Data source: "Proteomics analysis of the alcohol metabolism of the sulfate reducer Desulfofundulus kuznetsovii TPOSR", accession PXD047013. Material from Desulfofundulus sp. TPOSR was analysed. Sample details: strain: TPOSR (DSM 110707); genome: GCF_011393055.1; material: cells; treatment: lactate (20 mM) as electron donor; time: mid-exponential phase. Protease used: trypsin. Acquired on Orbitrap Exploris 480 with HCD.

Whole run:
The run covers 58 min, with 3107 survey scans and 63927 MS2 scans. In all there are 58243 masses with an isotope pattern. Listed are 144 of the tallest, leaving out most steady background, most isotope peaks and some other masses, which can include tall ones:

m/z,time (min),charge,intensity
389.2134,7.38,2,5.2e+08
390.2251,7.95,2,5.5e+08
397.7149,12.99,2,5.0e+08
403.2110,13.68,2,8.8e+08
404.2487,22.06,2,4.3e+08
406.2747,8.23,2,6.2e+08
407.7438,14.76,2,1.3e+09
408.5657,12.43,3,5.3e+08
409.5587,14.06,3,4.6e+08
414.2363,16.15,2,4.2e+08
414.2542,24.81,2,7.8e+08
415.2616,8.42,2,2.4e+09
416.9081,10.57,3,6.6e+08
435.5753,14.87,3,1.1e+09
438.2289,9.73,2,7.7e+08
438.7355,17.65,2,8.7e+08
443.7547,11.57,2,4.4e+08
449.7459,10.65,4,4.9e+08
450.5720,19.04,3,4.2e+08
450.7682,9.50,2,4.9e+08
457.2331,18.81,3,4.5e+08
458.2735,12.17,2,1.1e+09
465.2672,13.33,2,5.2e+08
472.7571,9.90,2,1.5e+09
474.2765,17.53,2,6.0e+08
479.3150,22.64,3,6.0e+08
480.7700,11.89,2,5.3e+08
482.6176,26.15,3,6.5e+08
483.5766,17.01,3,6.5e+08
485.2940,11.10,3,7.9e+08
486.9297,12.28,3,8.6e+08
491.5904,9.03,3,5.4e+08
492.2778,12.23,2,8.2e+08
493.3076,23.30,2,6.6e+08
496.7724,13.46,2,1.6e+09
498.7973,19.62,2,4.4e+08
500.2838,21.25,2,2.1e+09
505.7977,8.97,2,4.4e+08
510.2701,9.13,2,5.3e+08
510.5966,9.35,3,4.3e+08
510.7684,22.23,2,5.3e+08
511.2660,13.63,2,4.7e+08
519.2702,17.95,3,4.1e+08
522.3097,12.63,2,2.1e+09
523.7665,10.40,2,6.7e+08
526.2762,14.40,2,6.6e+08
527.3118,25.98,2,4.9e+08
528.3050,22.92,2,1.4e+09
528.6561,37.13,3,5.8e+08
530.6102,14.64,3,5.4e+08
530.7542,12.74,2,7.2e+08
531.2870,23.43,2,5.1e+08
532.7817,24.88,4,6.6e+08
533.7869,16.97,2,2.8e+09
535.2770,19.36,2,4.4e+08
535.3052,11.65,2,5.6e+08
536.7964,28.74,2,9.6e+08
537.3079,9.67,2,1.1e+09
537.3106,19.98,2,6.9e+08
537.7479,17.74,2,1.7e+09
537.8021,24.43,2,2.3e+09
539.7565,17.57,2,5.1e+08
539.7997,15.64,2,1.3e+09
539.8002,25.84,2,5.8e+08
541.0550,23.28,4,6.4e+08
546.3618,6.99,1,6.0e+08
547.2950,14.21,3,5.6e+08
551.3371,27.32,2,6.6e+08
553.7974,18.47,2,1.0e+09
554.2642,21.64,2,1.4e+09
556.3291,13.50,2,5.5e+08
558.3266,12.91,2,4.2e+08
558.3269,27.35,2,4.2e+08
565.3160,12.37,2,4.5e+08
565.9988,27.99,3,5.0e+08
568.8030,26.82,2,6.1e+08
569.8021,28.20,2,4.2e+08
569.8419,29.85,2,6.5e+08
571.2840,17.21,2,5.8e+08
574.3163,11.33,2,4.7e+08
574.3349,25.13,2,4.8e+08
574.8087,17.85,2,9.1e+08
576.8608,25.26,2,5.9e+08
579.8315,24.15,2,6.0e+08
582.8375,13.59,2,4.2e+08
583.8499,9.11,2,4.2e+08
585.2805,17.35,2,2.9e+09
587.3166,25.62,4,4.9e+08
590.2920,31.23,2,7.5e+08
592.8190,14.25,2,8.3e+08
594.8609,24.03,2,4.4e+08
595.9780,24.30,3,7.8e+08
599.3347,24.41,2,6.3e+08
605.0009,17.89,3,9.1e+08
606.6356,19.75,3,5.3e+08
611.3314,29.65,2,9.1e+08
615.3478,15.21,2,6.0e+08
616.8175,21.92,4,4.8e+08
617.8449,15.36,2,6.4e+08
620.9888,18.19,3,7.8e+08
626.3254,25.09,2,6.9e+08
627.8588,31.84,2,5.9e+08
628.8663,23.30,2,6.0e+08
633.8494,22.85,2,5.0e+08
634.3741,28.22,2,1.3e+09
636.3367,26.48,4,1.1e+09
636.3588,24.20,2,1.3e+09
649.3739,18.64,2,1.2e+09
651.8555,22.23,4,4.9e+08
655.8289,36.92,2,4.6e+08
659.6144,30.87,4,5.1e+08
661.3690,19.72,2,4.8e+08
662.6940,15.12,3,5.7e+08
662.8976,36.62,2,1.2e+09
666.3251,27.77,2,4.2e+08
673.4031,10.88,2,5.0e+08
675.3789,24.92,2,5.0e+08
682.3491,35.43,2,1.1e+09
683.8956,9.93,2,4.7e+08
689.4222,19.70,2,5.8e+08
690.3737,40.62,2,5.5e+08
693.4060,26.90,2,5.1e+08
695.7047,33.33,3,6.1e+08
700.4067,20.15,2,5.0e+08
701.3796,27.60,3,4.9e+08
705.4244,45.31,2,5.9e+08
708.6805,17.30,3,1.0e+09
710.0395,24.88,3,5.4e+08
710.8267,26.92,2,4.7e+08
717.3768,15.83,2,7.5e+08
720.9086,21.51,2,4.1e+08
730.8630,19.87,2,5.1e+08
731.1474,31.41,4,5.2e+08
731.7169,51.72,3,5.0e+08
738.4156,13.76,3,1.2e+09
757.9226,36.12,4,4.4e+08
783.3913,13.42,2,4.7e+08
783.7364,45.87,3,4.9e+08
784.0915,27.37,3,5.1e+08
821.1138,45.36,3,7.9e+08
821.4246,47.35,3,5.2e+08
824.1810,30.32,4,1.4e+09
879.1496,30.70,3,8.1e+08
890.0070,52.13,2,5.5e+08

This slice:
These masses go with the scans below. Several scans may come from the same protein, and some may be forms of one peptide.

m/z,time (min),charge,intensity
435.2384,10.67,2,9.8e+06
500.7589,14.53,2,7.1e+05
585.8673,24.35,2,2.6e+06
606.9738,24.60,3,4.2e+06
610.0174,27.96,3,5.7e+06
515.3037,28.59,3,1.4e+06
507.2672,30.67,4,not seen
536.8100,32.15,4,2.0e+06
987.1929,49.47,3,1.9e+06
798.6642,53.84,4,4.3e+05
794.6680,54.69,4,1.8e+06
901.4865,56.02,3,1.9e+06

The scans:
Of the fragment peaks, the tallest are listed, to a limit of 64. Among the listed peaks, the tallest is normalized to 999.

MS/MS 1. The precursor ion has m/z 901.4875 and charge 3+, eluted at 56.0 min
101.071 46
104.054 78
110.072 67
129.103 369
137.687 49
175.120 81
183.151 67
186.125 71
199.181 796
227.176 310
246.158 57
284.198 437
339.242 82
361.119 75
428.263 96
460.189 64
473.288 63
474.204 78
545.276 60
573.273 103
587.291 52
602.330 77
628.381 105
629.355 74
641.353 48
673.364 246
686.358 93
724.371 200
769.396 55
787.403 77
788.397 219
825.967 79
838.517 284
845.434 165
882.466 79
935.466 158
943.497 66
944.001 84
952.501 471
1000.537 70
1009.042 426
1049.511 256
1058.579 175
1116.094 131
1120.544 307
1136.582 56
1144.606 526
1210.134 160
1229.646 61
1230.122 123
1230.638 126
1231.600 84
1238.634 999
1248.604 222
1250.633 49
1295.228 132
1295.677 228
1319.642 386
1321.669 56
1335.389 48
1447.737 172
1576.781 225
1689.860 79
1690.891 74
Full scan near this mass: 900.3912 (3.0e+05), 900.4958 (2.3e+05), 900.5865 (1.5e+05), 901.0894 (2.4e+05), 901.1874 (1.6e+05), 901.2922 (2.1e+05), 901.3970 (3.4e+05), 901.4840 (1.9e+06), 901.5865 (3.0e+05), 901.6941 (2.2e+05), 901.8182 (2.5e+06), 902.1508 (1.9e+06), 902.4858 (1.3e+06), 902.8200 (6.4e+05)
Annotated peaks:
| m/z | ion |
|---|---|
| 175.120 | y1+ |
| 246.158 | y2+ |
| 473.288 | y4+ |
| 602.330 | y5+ |
| 673.364 | y6+ |
| 788.397 | y7+ |
| 935.466 | y8+ |
| 1049.511 | y9+ |
| 1120.544 | y10+ |
| 1248.604 | y11+ |
| 1319.642 | y12+ |
| 1447.737 | y13+ |
| 724.371 | y13++ |
| 1576.781 | y14+ |
| 1689.860 | y15+ |
| 845.434 | y15++ |
| 952.501 | y17++ |
| 1009.042 | y18++ |
| 1058.579 | y19++ |
| 1116.094 | y20++ |
| 1144.606 | y21++ |
| 1210.134 | y22++ |
| 1238.634 | y23++ |
| 227.176 | b2+ |
| 284.198 | b3+ |
| 587.291 | b6+ |
| 686.358 | b7+ |
| 943.497 | y17-H2O++ |
| 1000.537 | y18-NH3++ |
| 1230.122 | y23-NH3++ |
| 199.181 | a2+ |
| 361.119 | int GMGD |
| 101.071 | immonium Q |
| 104.054 | immonium M |
| 944.001 | y17-H2O++ isotope |
Ranked matches:
* ILGMGDVLTLIEKAQANFDAEQVAR [0.90]
From: Signal recognition particle protein (ffh, A0A1M6KU80, Desulfofundulus thermosubterraneus)

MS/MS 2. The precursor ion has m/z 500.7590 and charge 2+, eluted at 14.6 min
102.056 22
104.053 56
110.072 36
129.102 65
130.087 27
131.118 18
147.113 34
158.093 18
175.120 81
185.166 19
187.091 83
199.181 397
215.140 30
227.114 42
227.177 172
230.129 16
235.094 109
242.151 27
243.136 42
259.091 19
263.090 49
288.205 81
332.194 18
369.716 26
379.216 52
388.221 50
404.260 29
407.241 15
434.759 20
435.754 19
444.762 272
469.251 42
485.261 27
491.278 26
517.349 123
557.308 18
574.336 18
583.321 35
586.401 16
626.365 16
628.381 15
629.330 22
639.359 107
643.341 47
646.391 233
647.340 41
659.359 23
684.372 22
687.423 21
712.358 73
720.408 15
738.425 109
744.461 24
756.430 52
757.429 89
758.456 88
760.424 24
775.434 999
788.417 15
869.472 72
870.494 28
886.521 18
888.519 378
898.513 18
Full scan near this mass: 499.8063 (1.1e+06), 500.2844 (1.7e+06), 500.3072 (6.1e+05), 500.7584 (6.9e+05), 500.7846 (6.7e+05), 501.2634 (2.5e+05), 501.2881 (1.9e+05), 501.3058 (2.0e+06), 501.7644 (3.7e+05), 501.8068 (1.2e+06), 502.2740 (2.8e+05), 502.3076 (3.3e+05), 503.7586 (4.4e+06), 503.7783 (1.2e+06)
Annotated peaks:
| m/z | ion |
|---|---|
| 147.113 | y1+ |
| 332.194 | y4+ |
| 469.251 | y5+ |
| 639.359 | y7+ |
| 738.425 | y8+ |
| 369.716 | y8++ |
| 869.472 | y9+ |
| 263.090 | b2+ |
| 129.102 | y1-H2O+ |
| 130.087 | y1-NH3+ |
| 235.094 | a2+ |
| 104.053 | immonium M |
| 110.072 | immonium H |
Ranked matches:
* MMVGLHGAGK [0.90]
From: Signal recognition particle protein (ffh, A0A1M6KU80, Desulfofundulus thermosubterraneus)

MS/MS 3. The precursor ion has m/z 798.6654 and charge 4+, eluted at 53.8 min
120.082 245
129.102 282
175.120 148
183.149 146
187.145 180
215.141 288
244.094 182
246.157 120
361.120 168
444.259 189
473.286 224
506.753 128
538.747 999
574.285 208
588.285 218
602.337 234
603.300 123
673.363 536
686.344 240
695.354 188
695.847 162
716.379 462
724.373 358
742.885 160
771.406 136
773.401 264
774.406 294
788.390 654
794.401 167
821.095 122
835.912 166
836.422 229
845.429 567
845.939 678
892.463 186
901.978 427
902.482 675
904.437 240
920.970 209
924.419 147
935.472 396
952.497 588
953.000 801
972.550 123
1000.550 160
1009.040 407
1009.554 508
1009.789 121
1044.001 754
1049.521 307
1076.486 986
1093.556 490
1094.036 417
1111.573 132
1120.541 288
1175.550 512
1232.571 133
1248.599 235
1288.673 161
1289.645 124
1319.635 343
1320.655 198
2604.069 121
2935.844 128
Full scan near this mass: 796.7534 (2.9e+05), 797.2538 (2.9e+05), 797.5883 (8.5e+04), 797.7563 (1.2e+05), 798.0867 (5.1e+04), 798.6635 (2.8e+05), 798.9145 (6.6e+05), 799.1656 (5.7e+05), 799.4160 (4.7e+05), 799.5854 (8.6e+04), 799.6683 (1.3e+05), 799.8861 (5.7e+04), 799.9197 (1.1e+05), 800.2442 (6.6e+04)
Against scan 1, this peptide measures about 489.19 Da heavier. Recurring here: scan 1's y9+, y10+, y11+, y12+, y13++, y15++, y17++ and y18++. Shifted by that mass: that scan's b2+ to 716.379 (b6+ here), b3+ to 773.401 (b7+ here), b6+ to 1076.486 (b10+ here), b7+ to 1175.550 (b11+ here).
Annotated peaks:
| m/z | ion |
|---|---|
| 175.120 | y1+ |
| 246.157 | y2+ |
| 473.286 | y4+ |
| 602.337 | y5+ |
| 673.363 | y6+ |
| 788.390 | y7+ |
| 935.472 | y8+ |
| 1049.521 | y9+ |
| 1120.541 | y10+ |
| 1248.599 | y11+ |
| 1319.635 | y12+ |
| 724.373 | y13++ |
| 845.429 | y15++ |
| 901.978 | y16++ |
| 952.497 | y17++ |
| 1009.040 | y18++ |
| 603.300 | b5+ |
| 716.379 | b6+ |
| 773.401 | b7+ |
| 904.437 | b8+ |
| 1076.486 | b10+ |
| 538.747 | b10++ |
| 1175.550 | b11+ |
| 588.285 | b11++ |
| 695.354 | b13++ |
| 836.422 | y15-H2O++ |
| 686.344 | b13-H2O++ |
| 742.885 | b14-H2O++ |
| 794.401 | precursor-NH3++++ |
| 187.145 | int LT-CO |
| 215.141 | int LT |
| 361.120 | int GMGD |
| 120.082 | immonium F |
| 902.482 | y16++ isotope |
| 953.000 | y17++ isotope |
Ranked matches:
* M(ox)ADRILGMGDVLTLIEKAQANFDAEQVAR [0.99]
From: Signal recognition particle protein (ffh, A0A1M6KU80, Desulfofundulus thermosubterraneus)

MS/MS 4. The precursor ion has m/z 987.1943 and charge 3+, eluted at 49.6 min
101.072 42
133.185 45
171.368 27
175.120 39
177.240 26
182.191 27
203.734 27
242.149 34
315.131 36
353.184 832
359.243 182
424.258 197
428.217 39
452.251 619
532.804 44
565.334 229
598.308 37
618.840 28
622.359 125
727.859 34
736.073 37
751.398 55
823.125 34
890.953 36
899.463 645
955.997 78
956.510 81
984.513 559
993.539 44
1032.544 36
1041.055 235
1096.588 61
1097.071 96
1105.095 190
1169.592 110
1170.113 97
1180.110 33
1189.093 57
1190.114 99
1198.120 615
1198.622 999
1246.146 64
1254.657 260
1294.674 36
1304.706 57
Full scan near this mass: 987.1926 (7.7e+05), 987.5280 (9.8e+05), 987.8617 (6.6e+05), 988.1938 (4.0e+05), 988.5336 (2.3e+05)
Annotated peaks:
| m/z | ion |
|---|---|
| 175.120 | y1+ |
| 359.243 | y3+ |
| 532.804 | y9++ |
| 727.859 | y13++ |
| 899.463 | y16++ |
| 955.997 | y17++ |
| 984.513 | y18++ |
| 1041.055 | y19++ |
| 1105.095 | y20++ |
| 1169.592 | y21++ |
| 1198.120 | y22++ |
| 1254.657 | y23++ |
| 353.184 | b3+ |
| 452.251 | b4+ |
| 565.334 | b5+ |
| 622.359 | b6+ |
| 751.398 | b7+ |
| 890.953 | y16-NH3++ |
| 1096.588 | y20-NH3++ |
| 1189.093 | y22-H2O++ |
| 1246.146 | y23-NH3++ |
| 1032.544 | b10-NH3+ |
| 424.258 | a4+ |
| 242.149 | int LQ |
| 315.131 | int GEQ |
| 428.217 | int LGEQ |
| 101.072 | immonium Q |
| 1198.622 | y22++ isotope |
Ranked matches:
* (pyro)-QLQVLGEQLGIPVFSMGDRHTPVDIAR [0.99]
From: Signal recognition particle protein (ffh, A0A1M6KU80, Desulfofundulus thermosubterraneus)

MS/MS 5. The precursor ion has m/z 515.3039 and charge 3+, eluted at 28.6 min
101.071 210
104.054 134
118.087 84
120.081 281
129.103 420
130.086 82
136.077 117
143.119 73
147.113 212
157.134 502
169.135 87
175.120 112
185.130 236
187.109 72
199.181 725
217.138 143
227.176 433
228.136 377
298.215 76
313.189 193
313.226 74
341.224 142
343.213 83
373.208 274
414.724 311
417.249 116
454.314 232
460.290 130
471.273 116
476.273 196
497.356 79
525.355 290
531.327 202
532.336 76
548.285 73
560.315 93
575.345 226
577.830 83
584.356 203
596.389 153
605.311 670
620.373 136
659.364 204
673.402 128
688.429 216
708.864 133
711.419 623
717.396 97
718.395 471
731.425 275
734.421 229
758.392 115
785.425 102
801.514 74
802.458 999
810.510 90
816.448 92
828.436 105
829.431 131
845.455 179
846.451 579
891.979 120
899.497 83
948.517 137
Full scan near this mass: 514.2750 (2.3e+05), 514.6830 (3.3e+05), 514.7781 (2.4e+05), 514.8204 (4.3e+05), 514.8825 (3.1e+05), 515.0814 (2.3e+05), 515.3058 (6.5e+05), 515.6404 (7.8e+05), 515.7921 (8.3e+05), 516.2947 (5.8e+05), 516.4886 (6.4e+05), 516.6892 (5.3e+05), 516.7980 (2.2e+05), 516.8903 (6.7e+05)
Annotated peaks:
| m/z | ion |
|---|---|
| 147.113 | y1+ |
| 620.373 | y5+ |
| 734.421 | y6+ |
| 417.249 | y7++ |
| 948.517 | y8+ |
| 454.314 | b4+ |
| 525.355 | b5+ |
| 596.389 | b6+ |
| 711.419 | b7+ |
| 129.103 | y1-H2O+ |
| 130.086 | y1-NH3+ |
| 717.396 | y6-NH3+ |
| 497.356 | a5+ |
| 298.215 | int ALL |
| 101.071 | immonium Q |
| 120.081 | immonium F |
Ranked matches:
* RALLAADVNFQVVK [0.99]
From: Signal recognition particle protein (ffh, A0A1M6KU80, Desulfofundulus thermosubterraneus)
Another precursor seems to contribute: AIQLGMELR (2+), giving y1+ 175.120, b2+ 185.130, b3+ 313.189, y4+ 548.285, y5+ 605.311, y6+ 718.395, y7+ 846.451

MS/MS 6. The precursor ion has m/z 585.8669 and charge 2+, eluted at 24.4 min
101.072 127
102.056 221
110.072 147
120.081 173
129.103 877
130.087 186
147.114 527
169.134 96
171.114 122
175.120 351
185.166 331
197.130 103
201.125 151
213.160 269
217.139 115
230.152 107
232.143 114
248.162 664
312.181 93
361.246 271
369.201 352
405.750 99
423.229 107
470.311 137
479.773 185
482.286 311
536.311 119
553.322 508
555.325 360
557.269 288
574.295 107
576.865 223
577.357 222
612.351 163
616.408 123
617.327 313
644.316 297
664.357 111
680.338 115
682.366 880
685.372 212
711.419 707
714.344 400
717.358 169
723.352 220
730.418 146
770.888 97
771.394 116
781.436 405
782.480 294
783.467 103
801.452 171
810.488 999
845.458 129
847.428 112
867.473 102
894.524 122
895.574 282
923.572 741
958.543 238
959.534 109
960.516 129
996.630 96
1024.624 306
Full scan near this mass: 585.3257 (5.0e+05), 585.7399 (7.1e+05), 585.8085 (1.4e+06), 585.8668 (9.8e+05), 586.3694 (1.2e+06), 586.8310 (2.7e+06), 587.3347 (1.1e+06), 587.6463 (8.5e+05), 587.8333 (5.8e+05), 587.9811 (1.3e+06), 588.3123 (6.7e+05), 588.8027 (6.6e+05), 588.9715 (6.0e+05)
Annotated peaks:
| m/z | ion |
|---|---|
| 147.114 | y1+ |
| 248.162 | y2+ |
| 361.246 | y3+ |
| 616.408 | y6+ |
| 555.325 | b5+ |
| 612.351 | b6+ |
| 711.419 | b7+ |
| 810.488 | b8+ |
| 405.750 | b8++ |
| 923.572 | b9+ |
| 1024.624 | b10+ |
| 129.103 | y1-H2O+ |
| 130.087 | y1-NH3+ |
| 230.152 | y2-H2O+ |
| 895.574 | a9+ |
| 996.630 | a10+ |
| 576.865 | precursor-H2O++ |
| 577.357 | precursor-NH3++ |
Ranked matches:
* RLGLDGVVLTK [0.99]
From: Signal recognition particle protein (ffh, A0A1M6KU80, Desulfofundulus thermosubterraneus)

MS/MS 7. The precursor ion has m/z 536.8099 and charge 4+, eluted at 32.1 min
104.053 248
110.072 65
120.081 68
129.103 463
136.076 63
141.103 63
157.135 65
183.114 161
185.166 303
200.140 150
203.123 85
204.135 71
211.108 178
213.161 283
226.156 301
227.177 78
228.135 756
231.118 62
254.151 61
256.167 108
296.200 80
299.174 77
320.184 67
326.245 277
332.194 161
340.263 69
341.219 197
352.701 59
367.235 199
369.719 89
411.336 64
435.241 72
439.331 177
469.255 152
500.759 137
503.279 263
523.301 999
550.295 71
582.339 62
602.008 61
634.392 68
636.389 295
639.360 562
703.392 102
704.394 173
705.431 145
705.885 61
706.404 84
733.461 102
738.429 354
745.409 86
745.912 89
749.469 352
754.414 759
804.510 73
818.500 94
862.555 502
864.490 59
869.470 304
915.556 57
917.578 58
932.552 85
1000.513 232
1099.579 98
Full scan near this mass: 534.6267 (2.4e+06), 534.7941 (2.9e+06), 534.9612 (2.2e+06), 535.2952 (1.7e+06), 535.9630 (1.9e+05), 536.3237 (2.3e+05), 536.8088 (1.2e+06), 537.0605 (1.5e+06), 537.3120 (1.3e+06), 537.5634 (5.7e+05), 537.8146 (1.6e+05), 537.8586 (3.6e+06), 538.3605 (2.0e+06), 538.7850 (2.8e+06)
Annotated peaks: none
Ranked matches: none found

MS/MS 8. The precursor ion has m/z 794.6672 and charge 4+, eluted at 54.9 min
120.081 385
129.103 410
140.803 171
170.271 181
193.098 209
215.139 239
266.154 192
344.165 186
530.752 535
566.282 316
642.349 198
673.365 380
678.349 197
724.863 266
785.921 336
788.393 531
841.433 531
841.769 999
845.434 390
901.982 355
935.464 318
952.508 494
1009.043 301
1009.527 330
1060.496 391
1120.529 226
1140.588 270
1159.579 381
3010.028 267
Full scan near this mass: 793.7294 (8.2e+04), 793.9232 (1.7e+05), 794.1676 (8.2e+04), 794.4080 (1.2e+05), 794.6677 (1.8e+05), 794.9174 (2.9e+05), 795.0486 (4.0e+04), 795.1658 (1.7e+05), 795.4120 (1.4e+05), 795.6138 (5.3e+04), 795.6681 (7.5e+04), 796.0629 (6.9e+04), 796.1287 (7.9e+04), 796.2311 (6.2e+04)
Relative to scan 3, the neutral mass is about 15.99 Da lighter. Recurring here: scan 3's y6+, y7+, y8+, y15++, y16++, y17++ and y18++. Shifted by that mass, divided by the ion's charge: scan 3's b10+ to 1060.496, b10++ to 530.752.
Annotated peaks:
| m/z | ion |
|---|---|
| 673.365 | y6+ |
| 788.393 | y7+ |
| 935.464 | y8+ |
| 845.434 | y15++ |
| 901.982 | y16++ |
| 952.508 | y17++ |
| 1009.043 | y18++ |
| 1060.496 | b10+ |
| 530.752 | b10++ |
| 678.349 | b13-H2O++ |
| 215.139 | int LT |
| 120.081 | immonium F |
Ranked matches:
* MADRILGMGDVLTLIEKAQANFDAEQVAR [0.90]
From: Signal recognition particle protein (ffh, A0A1M6KU80, Desulfofundulus thermosubterraneus)

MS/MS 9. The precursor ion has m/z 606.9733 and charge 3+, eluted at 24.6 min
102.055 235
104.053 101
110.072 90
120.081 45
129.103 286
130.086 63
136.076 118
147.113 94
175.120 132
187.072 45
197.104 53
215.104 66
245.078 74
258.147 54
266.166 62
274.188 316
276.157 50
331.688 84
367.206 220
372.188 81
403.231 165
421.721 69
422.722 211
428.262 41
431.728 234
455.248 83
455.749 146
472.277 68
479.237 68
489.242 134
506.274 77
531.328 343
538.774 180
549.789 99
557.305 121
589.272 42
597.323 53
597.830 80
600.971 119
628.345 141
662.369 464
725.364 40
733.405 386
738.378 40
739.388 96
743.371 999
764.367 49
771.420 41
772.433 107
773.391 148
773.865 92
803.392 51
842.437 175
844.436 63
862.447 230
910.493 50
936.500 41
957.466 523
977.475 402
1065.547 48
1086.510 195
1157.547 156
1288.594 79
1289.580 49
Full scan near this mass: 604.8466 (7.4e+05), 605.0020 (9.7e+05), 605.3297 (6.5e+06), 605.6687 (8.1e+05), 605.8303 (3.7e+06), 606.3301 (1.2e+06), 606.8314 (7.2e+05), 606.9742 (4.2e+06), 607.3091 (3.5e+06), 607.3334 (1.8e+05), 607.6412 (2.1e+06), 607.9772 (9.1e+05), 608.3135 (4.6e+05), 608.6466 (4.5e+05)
Annotated peaks:
| m/z | ion |
|---|---|
| 175.120 | y1+ |
| 274.188 | y2+ |
| 403.231 | y3+ |
| 531.328 | y4+ |
| 266.166 | y4++ |
| 662.369 | y5+ |
| 331.688 | y5++ |
| 733.405 | y6+ |
| 367.206 | y6++ |
| 862.447 | y7+ |
| 431.728 | y7++ |
| 977.475 | y8+ |
| 489.242 | y8++ |
| 538.774 | y9++ |
| 803.392 | y14++ |
| 428.262 | b4+ |
| 557.305 | b5+ |
| 628.345 | b6+ |
| 743.371 | b7+ |
| 372.188 | b7++ |
| 842.437 | b8+ |
| 421.721 | b8++ |
| 957.466 | b9+ |
| 479.237 | b9++ |
| 1086.510 | b10+ |
| 1157.547 | b11+ |
| 1288.594 | b12+ |
| 844.436 | y7-H2O+ |
| 422.722 | y7-H2O++ |
| 197.104 | b2-NH3+ |
| 725.364 | b7-H2O+ |
| 764.367 | b14-H2O++ |
| 600.971 | precursor-H2O+++ |
| 187.072 | int AD |
| 215.104 | int DV |
| 245.078 | int DE |
| 258.147 | int KE |
| 102.055 | immonium E |
| 104.053 | immonium M |
Ranked matches:
* GRLTEADVDEAMKEVR [0.99]
From: Signal recognition particle protein (ffh, A0A1M6KU80, Desulfofundulus thermosubterraneus)

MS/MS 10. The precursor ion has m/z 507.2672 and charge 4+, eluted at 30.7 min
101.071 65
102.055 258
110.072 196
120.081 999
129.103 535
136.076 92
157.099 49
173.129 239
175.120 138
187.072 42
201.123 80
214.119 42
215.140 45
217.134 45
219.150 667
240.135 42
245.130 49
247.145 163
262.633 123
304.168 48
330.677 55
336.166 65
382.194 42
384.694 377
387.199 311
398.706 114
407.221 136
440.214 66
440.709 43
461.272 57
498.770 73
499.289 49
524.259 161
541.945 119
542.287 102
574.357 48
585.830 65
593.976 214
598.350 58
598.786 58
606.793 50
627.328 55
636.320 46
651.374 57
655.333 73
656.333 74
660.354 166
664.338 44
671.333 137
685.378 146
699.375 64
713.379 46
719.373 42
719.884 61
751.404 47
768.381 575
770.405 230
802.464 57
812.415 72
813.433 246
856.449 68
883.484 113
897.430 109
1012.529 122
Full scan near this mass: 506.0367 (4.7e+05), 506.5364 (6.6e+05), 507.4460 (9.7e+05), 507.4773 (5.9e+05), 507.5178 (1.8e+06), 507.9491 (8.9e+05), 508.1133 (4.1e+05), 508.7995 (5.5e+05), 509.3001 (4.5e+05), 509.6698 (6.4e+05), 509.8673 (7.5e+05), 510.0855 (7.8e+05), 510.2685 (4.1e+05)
Annotated peaks:
| m/z | ion |
|---|---|
| 175.120 | y1+ |
| 387.199 | y3+ |
| 524.259 | y4+ |
| 262.633 | y4++ |
| 671.333 | y5+ |
| 336.166 | y5++ |
| 768.381 | y6+ |
| 384.694 | y6++ |
| 897.430 | y7+ |
| 598.786 | y10++ |
| 655.333 | y11++ |
| 719.373 | y12++ |
| 812.415 | y14++ |
| 541.945 | y14+++ |
| 593.976 | y16+++ |
| 247.145 | b2+ |
| 304.168 | b3+ |
| 440.214 | y7-H2O++ |
| 440.709 | y7-NH3++ |
| 219.150 | a2+ |
| 129.103 | int VG-CO |
| 157.099 | int VG |
| 187.072 | int GE |
| 214.119 | int GVG |
| 217.134 | int PF-CO |
| 245.130 | int PF |
| 102.055 | immonium E |
| 110.072 | immonium H |
| 120.081 | immonium F |
Ranked matches:
* FVGVGEKLDALEPFHPDR [0.99]
From: Signal recognition particle protein (ffh, A0A1M6KU80, Desulfofundulus thermosubterraneus)

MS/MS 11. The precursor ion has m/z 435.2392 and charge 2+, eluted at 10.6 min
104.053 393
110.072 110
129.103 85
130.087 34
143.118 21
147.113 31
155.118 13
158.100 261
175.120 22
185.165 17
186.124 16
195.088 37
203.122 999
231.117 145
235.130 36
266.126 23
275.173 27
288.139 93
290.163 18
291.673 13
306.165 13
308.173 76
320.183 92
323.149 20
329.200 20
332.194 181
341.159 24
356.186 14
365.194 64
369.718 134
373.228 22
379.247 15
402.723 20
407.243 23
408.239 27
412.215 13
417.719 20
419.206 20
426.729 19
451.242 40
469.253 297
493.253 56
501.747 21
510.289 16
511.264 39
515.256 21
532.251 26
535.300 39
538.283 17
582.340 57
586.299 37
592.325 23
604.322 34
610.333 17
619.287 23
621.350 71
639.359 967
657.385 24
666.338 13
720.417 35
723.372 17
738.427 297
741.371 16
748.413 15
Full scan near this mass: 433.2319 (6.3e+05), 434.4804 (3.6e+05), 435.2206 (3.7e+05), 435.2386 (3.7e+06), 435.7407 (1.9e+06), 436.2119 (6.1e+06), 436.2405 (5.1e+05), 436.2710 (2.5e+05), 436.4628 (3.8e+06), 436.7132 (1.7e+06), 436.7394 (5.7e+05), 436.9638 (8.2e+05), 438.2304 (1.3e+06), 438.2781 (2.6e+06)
Compared with scan 2, this peptide measures about 131.04 Da lighter. The peaks in common include that scan's y1+, y4+, y5+, y7+, y8+ and y8++.
Annotated peaks:
| m/z | ion |
|---|---|
| 147.113 | y1+ |
| 275.173 | y3+ |
| 332.194 | y4+ |
| 469.253 | y5+ |
| 235.130 | y5++ |
| 582.340 | y6+ |
| 291.673 | y6++ |
| 639.359 | y7+ |
| 320.183 | y7++ |
| 738.427 | y8+ |
| 369.718 | y8++ |
| 231.117 | b2+ |
| 288.139 | b3+ |
| 538.283 | b5+ |
| 666.338 | b7+ |
| 129.103 | y1-H2O+ |
| 130.087 | y1-NH3+ |
| 186.124 | y2-H2O+ |
| 203.122 | a2+ |
| 510.289 | a5+ |
| 426.729 | precursor-NH3++ |
| 195.088 | int HG |
| 266.126 | int HGA |
| 308.173 | int GLH |
| 323.149 | int HGAG |
| 365.194 | int GLHG |
| 407.243 | int VGLH |
| 104.053 | immonium M |
| 110.072 | immonium H |
Ranked matches:
* MVGLHGAGK [0.99]
From: Signal recognition particle protein (ffh, A0A1M6KU80, Desulfofundulus thermosubterraneus)

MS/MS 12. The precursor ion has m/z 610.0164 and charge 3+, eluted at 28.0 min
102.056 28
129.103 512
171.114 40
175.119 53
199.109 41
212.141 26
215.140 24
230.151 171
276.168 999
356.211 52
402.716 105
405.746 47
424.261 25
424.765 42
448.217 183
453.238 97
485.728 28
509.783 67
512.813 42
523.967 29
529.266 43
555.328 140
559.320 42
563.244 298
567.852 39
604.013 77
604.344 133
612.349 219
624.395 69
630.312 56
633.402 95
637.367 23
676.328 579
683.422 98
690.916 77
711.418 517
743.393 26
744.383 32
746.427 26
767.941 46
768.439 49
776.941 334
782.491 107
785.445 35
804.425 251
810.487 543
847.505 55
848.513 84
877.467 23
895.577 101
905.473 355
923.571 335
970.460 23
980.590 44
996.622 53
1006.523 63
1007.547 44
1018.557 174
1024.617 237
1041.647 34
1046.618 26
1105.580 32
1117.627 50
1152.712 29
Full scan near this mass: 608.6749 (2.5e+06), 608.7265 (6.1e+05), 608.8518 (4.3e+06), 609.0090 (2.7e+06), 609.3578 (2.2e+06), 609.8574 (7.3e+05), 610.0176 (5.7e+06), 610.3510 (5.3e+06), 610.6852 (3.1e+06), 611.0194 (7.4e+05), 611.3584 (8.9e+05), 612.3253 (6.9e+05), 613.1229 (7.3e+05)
Against scan 6, this peptide measures about 657.31 Da heavier. The peaks in common include scan 6's b5+, b6+, b7+, b8+, b8++, b9+ and b10+. Moved by the same mass: scan 6's y1+ to 804.425 (y7+ here), y2+ to 905.473 (y8+ here), y3+ to 1018.557 (y9+ here).
Annotated peaks:
| m/z | ion |
|---|---|
| 175.119 | y1+ |
| 276.168 | y2+ |
| 448.217 | y4+ |
| 563.244 | y5+ |
| 676.328 | y6+ |
| 804.425 | y7+ |
| 402.716 | y7++ |
| 905.473 | y8+ |
| 453.238 | y8++ |
| 1018.557 | y9+ |
| 509.783 | y9++ |
| 1117.627 | y10+ |
| 559.320 | y10++ |
| 637.367 | y12++ |
| 555.328 | b5+ |
| 612.349 | b6+ |
| 711.418 | b7+ |
| 356.211 | b7++ |
| 810.487 | b8+ |
| 405.746 | b8++ |
| 923.571 | b9+ |
| 1024.617 | b10+ |
| 512.813 | b10++ |
| 1152.712 | b11+ |
| 633.402 | b12++ |
| 690.916 | b13++ |
| 776.941 | b15++ |
| 212.141 | b4-NH3++ |
| 567.852 | b11-H2O++ |
| 624.395 | b12-H2O++ |
| 767.941 | b15-H2O++ |
| 683.422 | a7+ |
| 782.491 | a8+ |
| 895.577 | a9+ |
| 996.622 | a10+ |
| 604.013 | precursor-H2O+++ |
| 604.344 | precursor-NH3+++ |
| 171.114 | int LG |
| 215.140 | int LT |
| 230.151 | int TK |
| 768.439 | b15-H2O++ isotope |
Ranked matches:
* RLGLDGVVLTKLDGDTR [0.99]
From: Signal recognition particle protein (ffh, A0A1M6KU80, Desulfofundulus thermosubterraneus)

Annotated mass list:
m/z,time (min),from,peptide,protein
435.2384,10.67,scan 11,MVGLHGAGK,ffh
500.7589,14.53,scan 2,MMVGLHGAGK,ffh
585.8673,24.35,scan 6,RLGLDGVVLTK,ffh
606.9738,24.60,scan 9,GRLTEADVDEAMKEVR,ffh
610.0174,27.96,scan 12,RLGLDGVVLTKLDGDTR,ffh
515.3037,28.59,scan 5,RALLAADVNFQVVK,ffh
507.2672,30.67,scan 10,FVGVGEKLDALEPFHPDR,ffh
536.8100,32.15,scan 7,unassigned,-
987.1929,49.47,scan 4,(pyro)-QLQVLGEQLGIPVFSMGDRHTPVDIAR,ffh
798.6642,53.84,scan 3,M(ox)ADRILGMGDVLTLIEKAQANFDAEQVAR,ffh
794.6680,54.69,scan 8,MADRILGMGDVLTLIEKAQANFDAEQVAR,ffh
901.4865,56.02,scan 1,ILGMGDVLTLIEKAQANFDAEQVAR,ffh

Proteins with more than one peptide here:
- Scans 1, 2, 3, 4, 5, 6, 8, 9, 10, 11 and 12: 10 peptides of Signal recognition particle protein (ffh, A0A1M6KU80, Desulfofundulus thermosubterraneus). These scans cover residues 12-41, 96-105, 138-164, 230-246 and 263-309 of its 447 residues.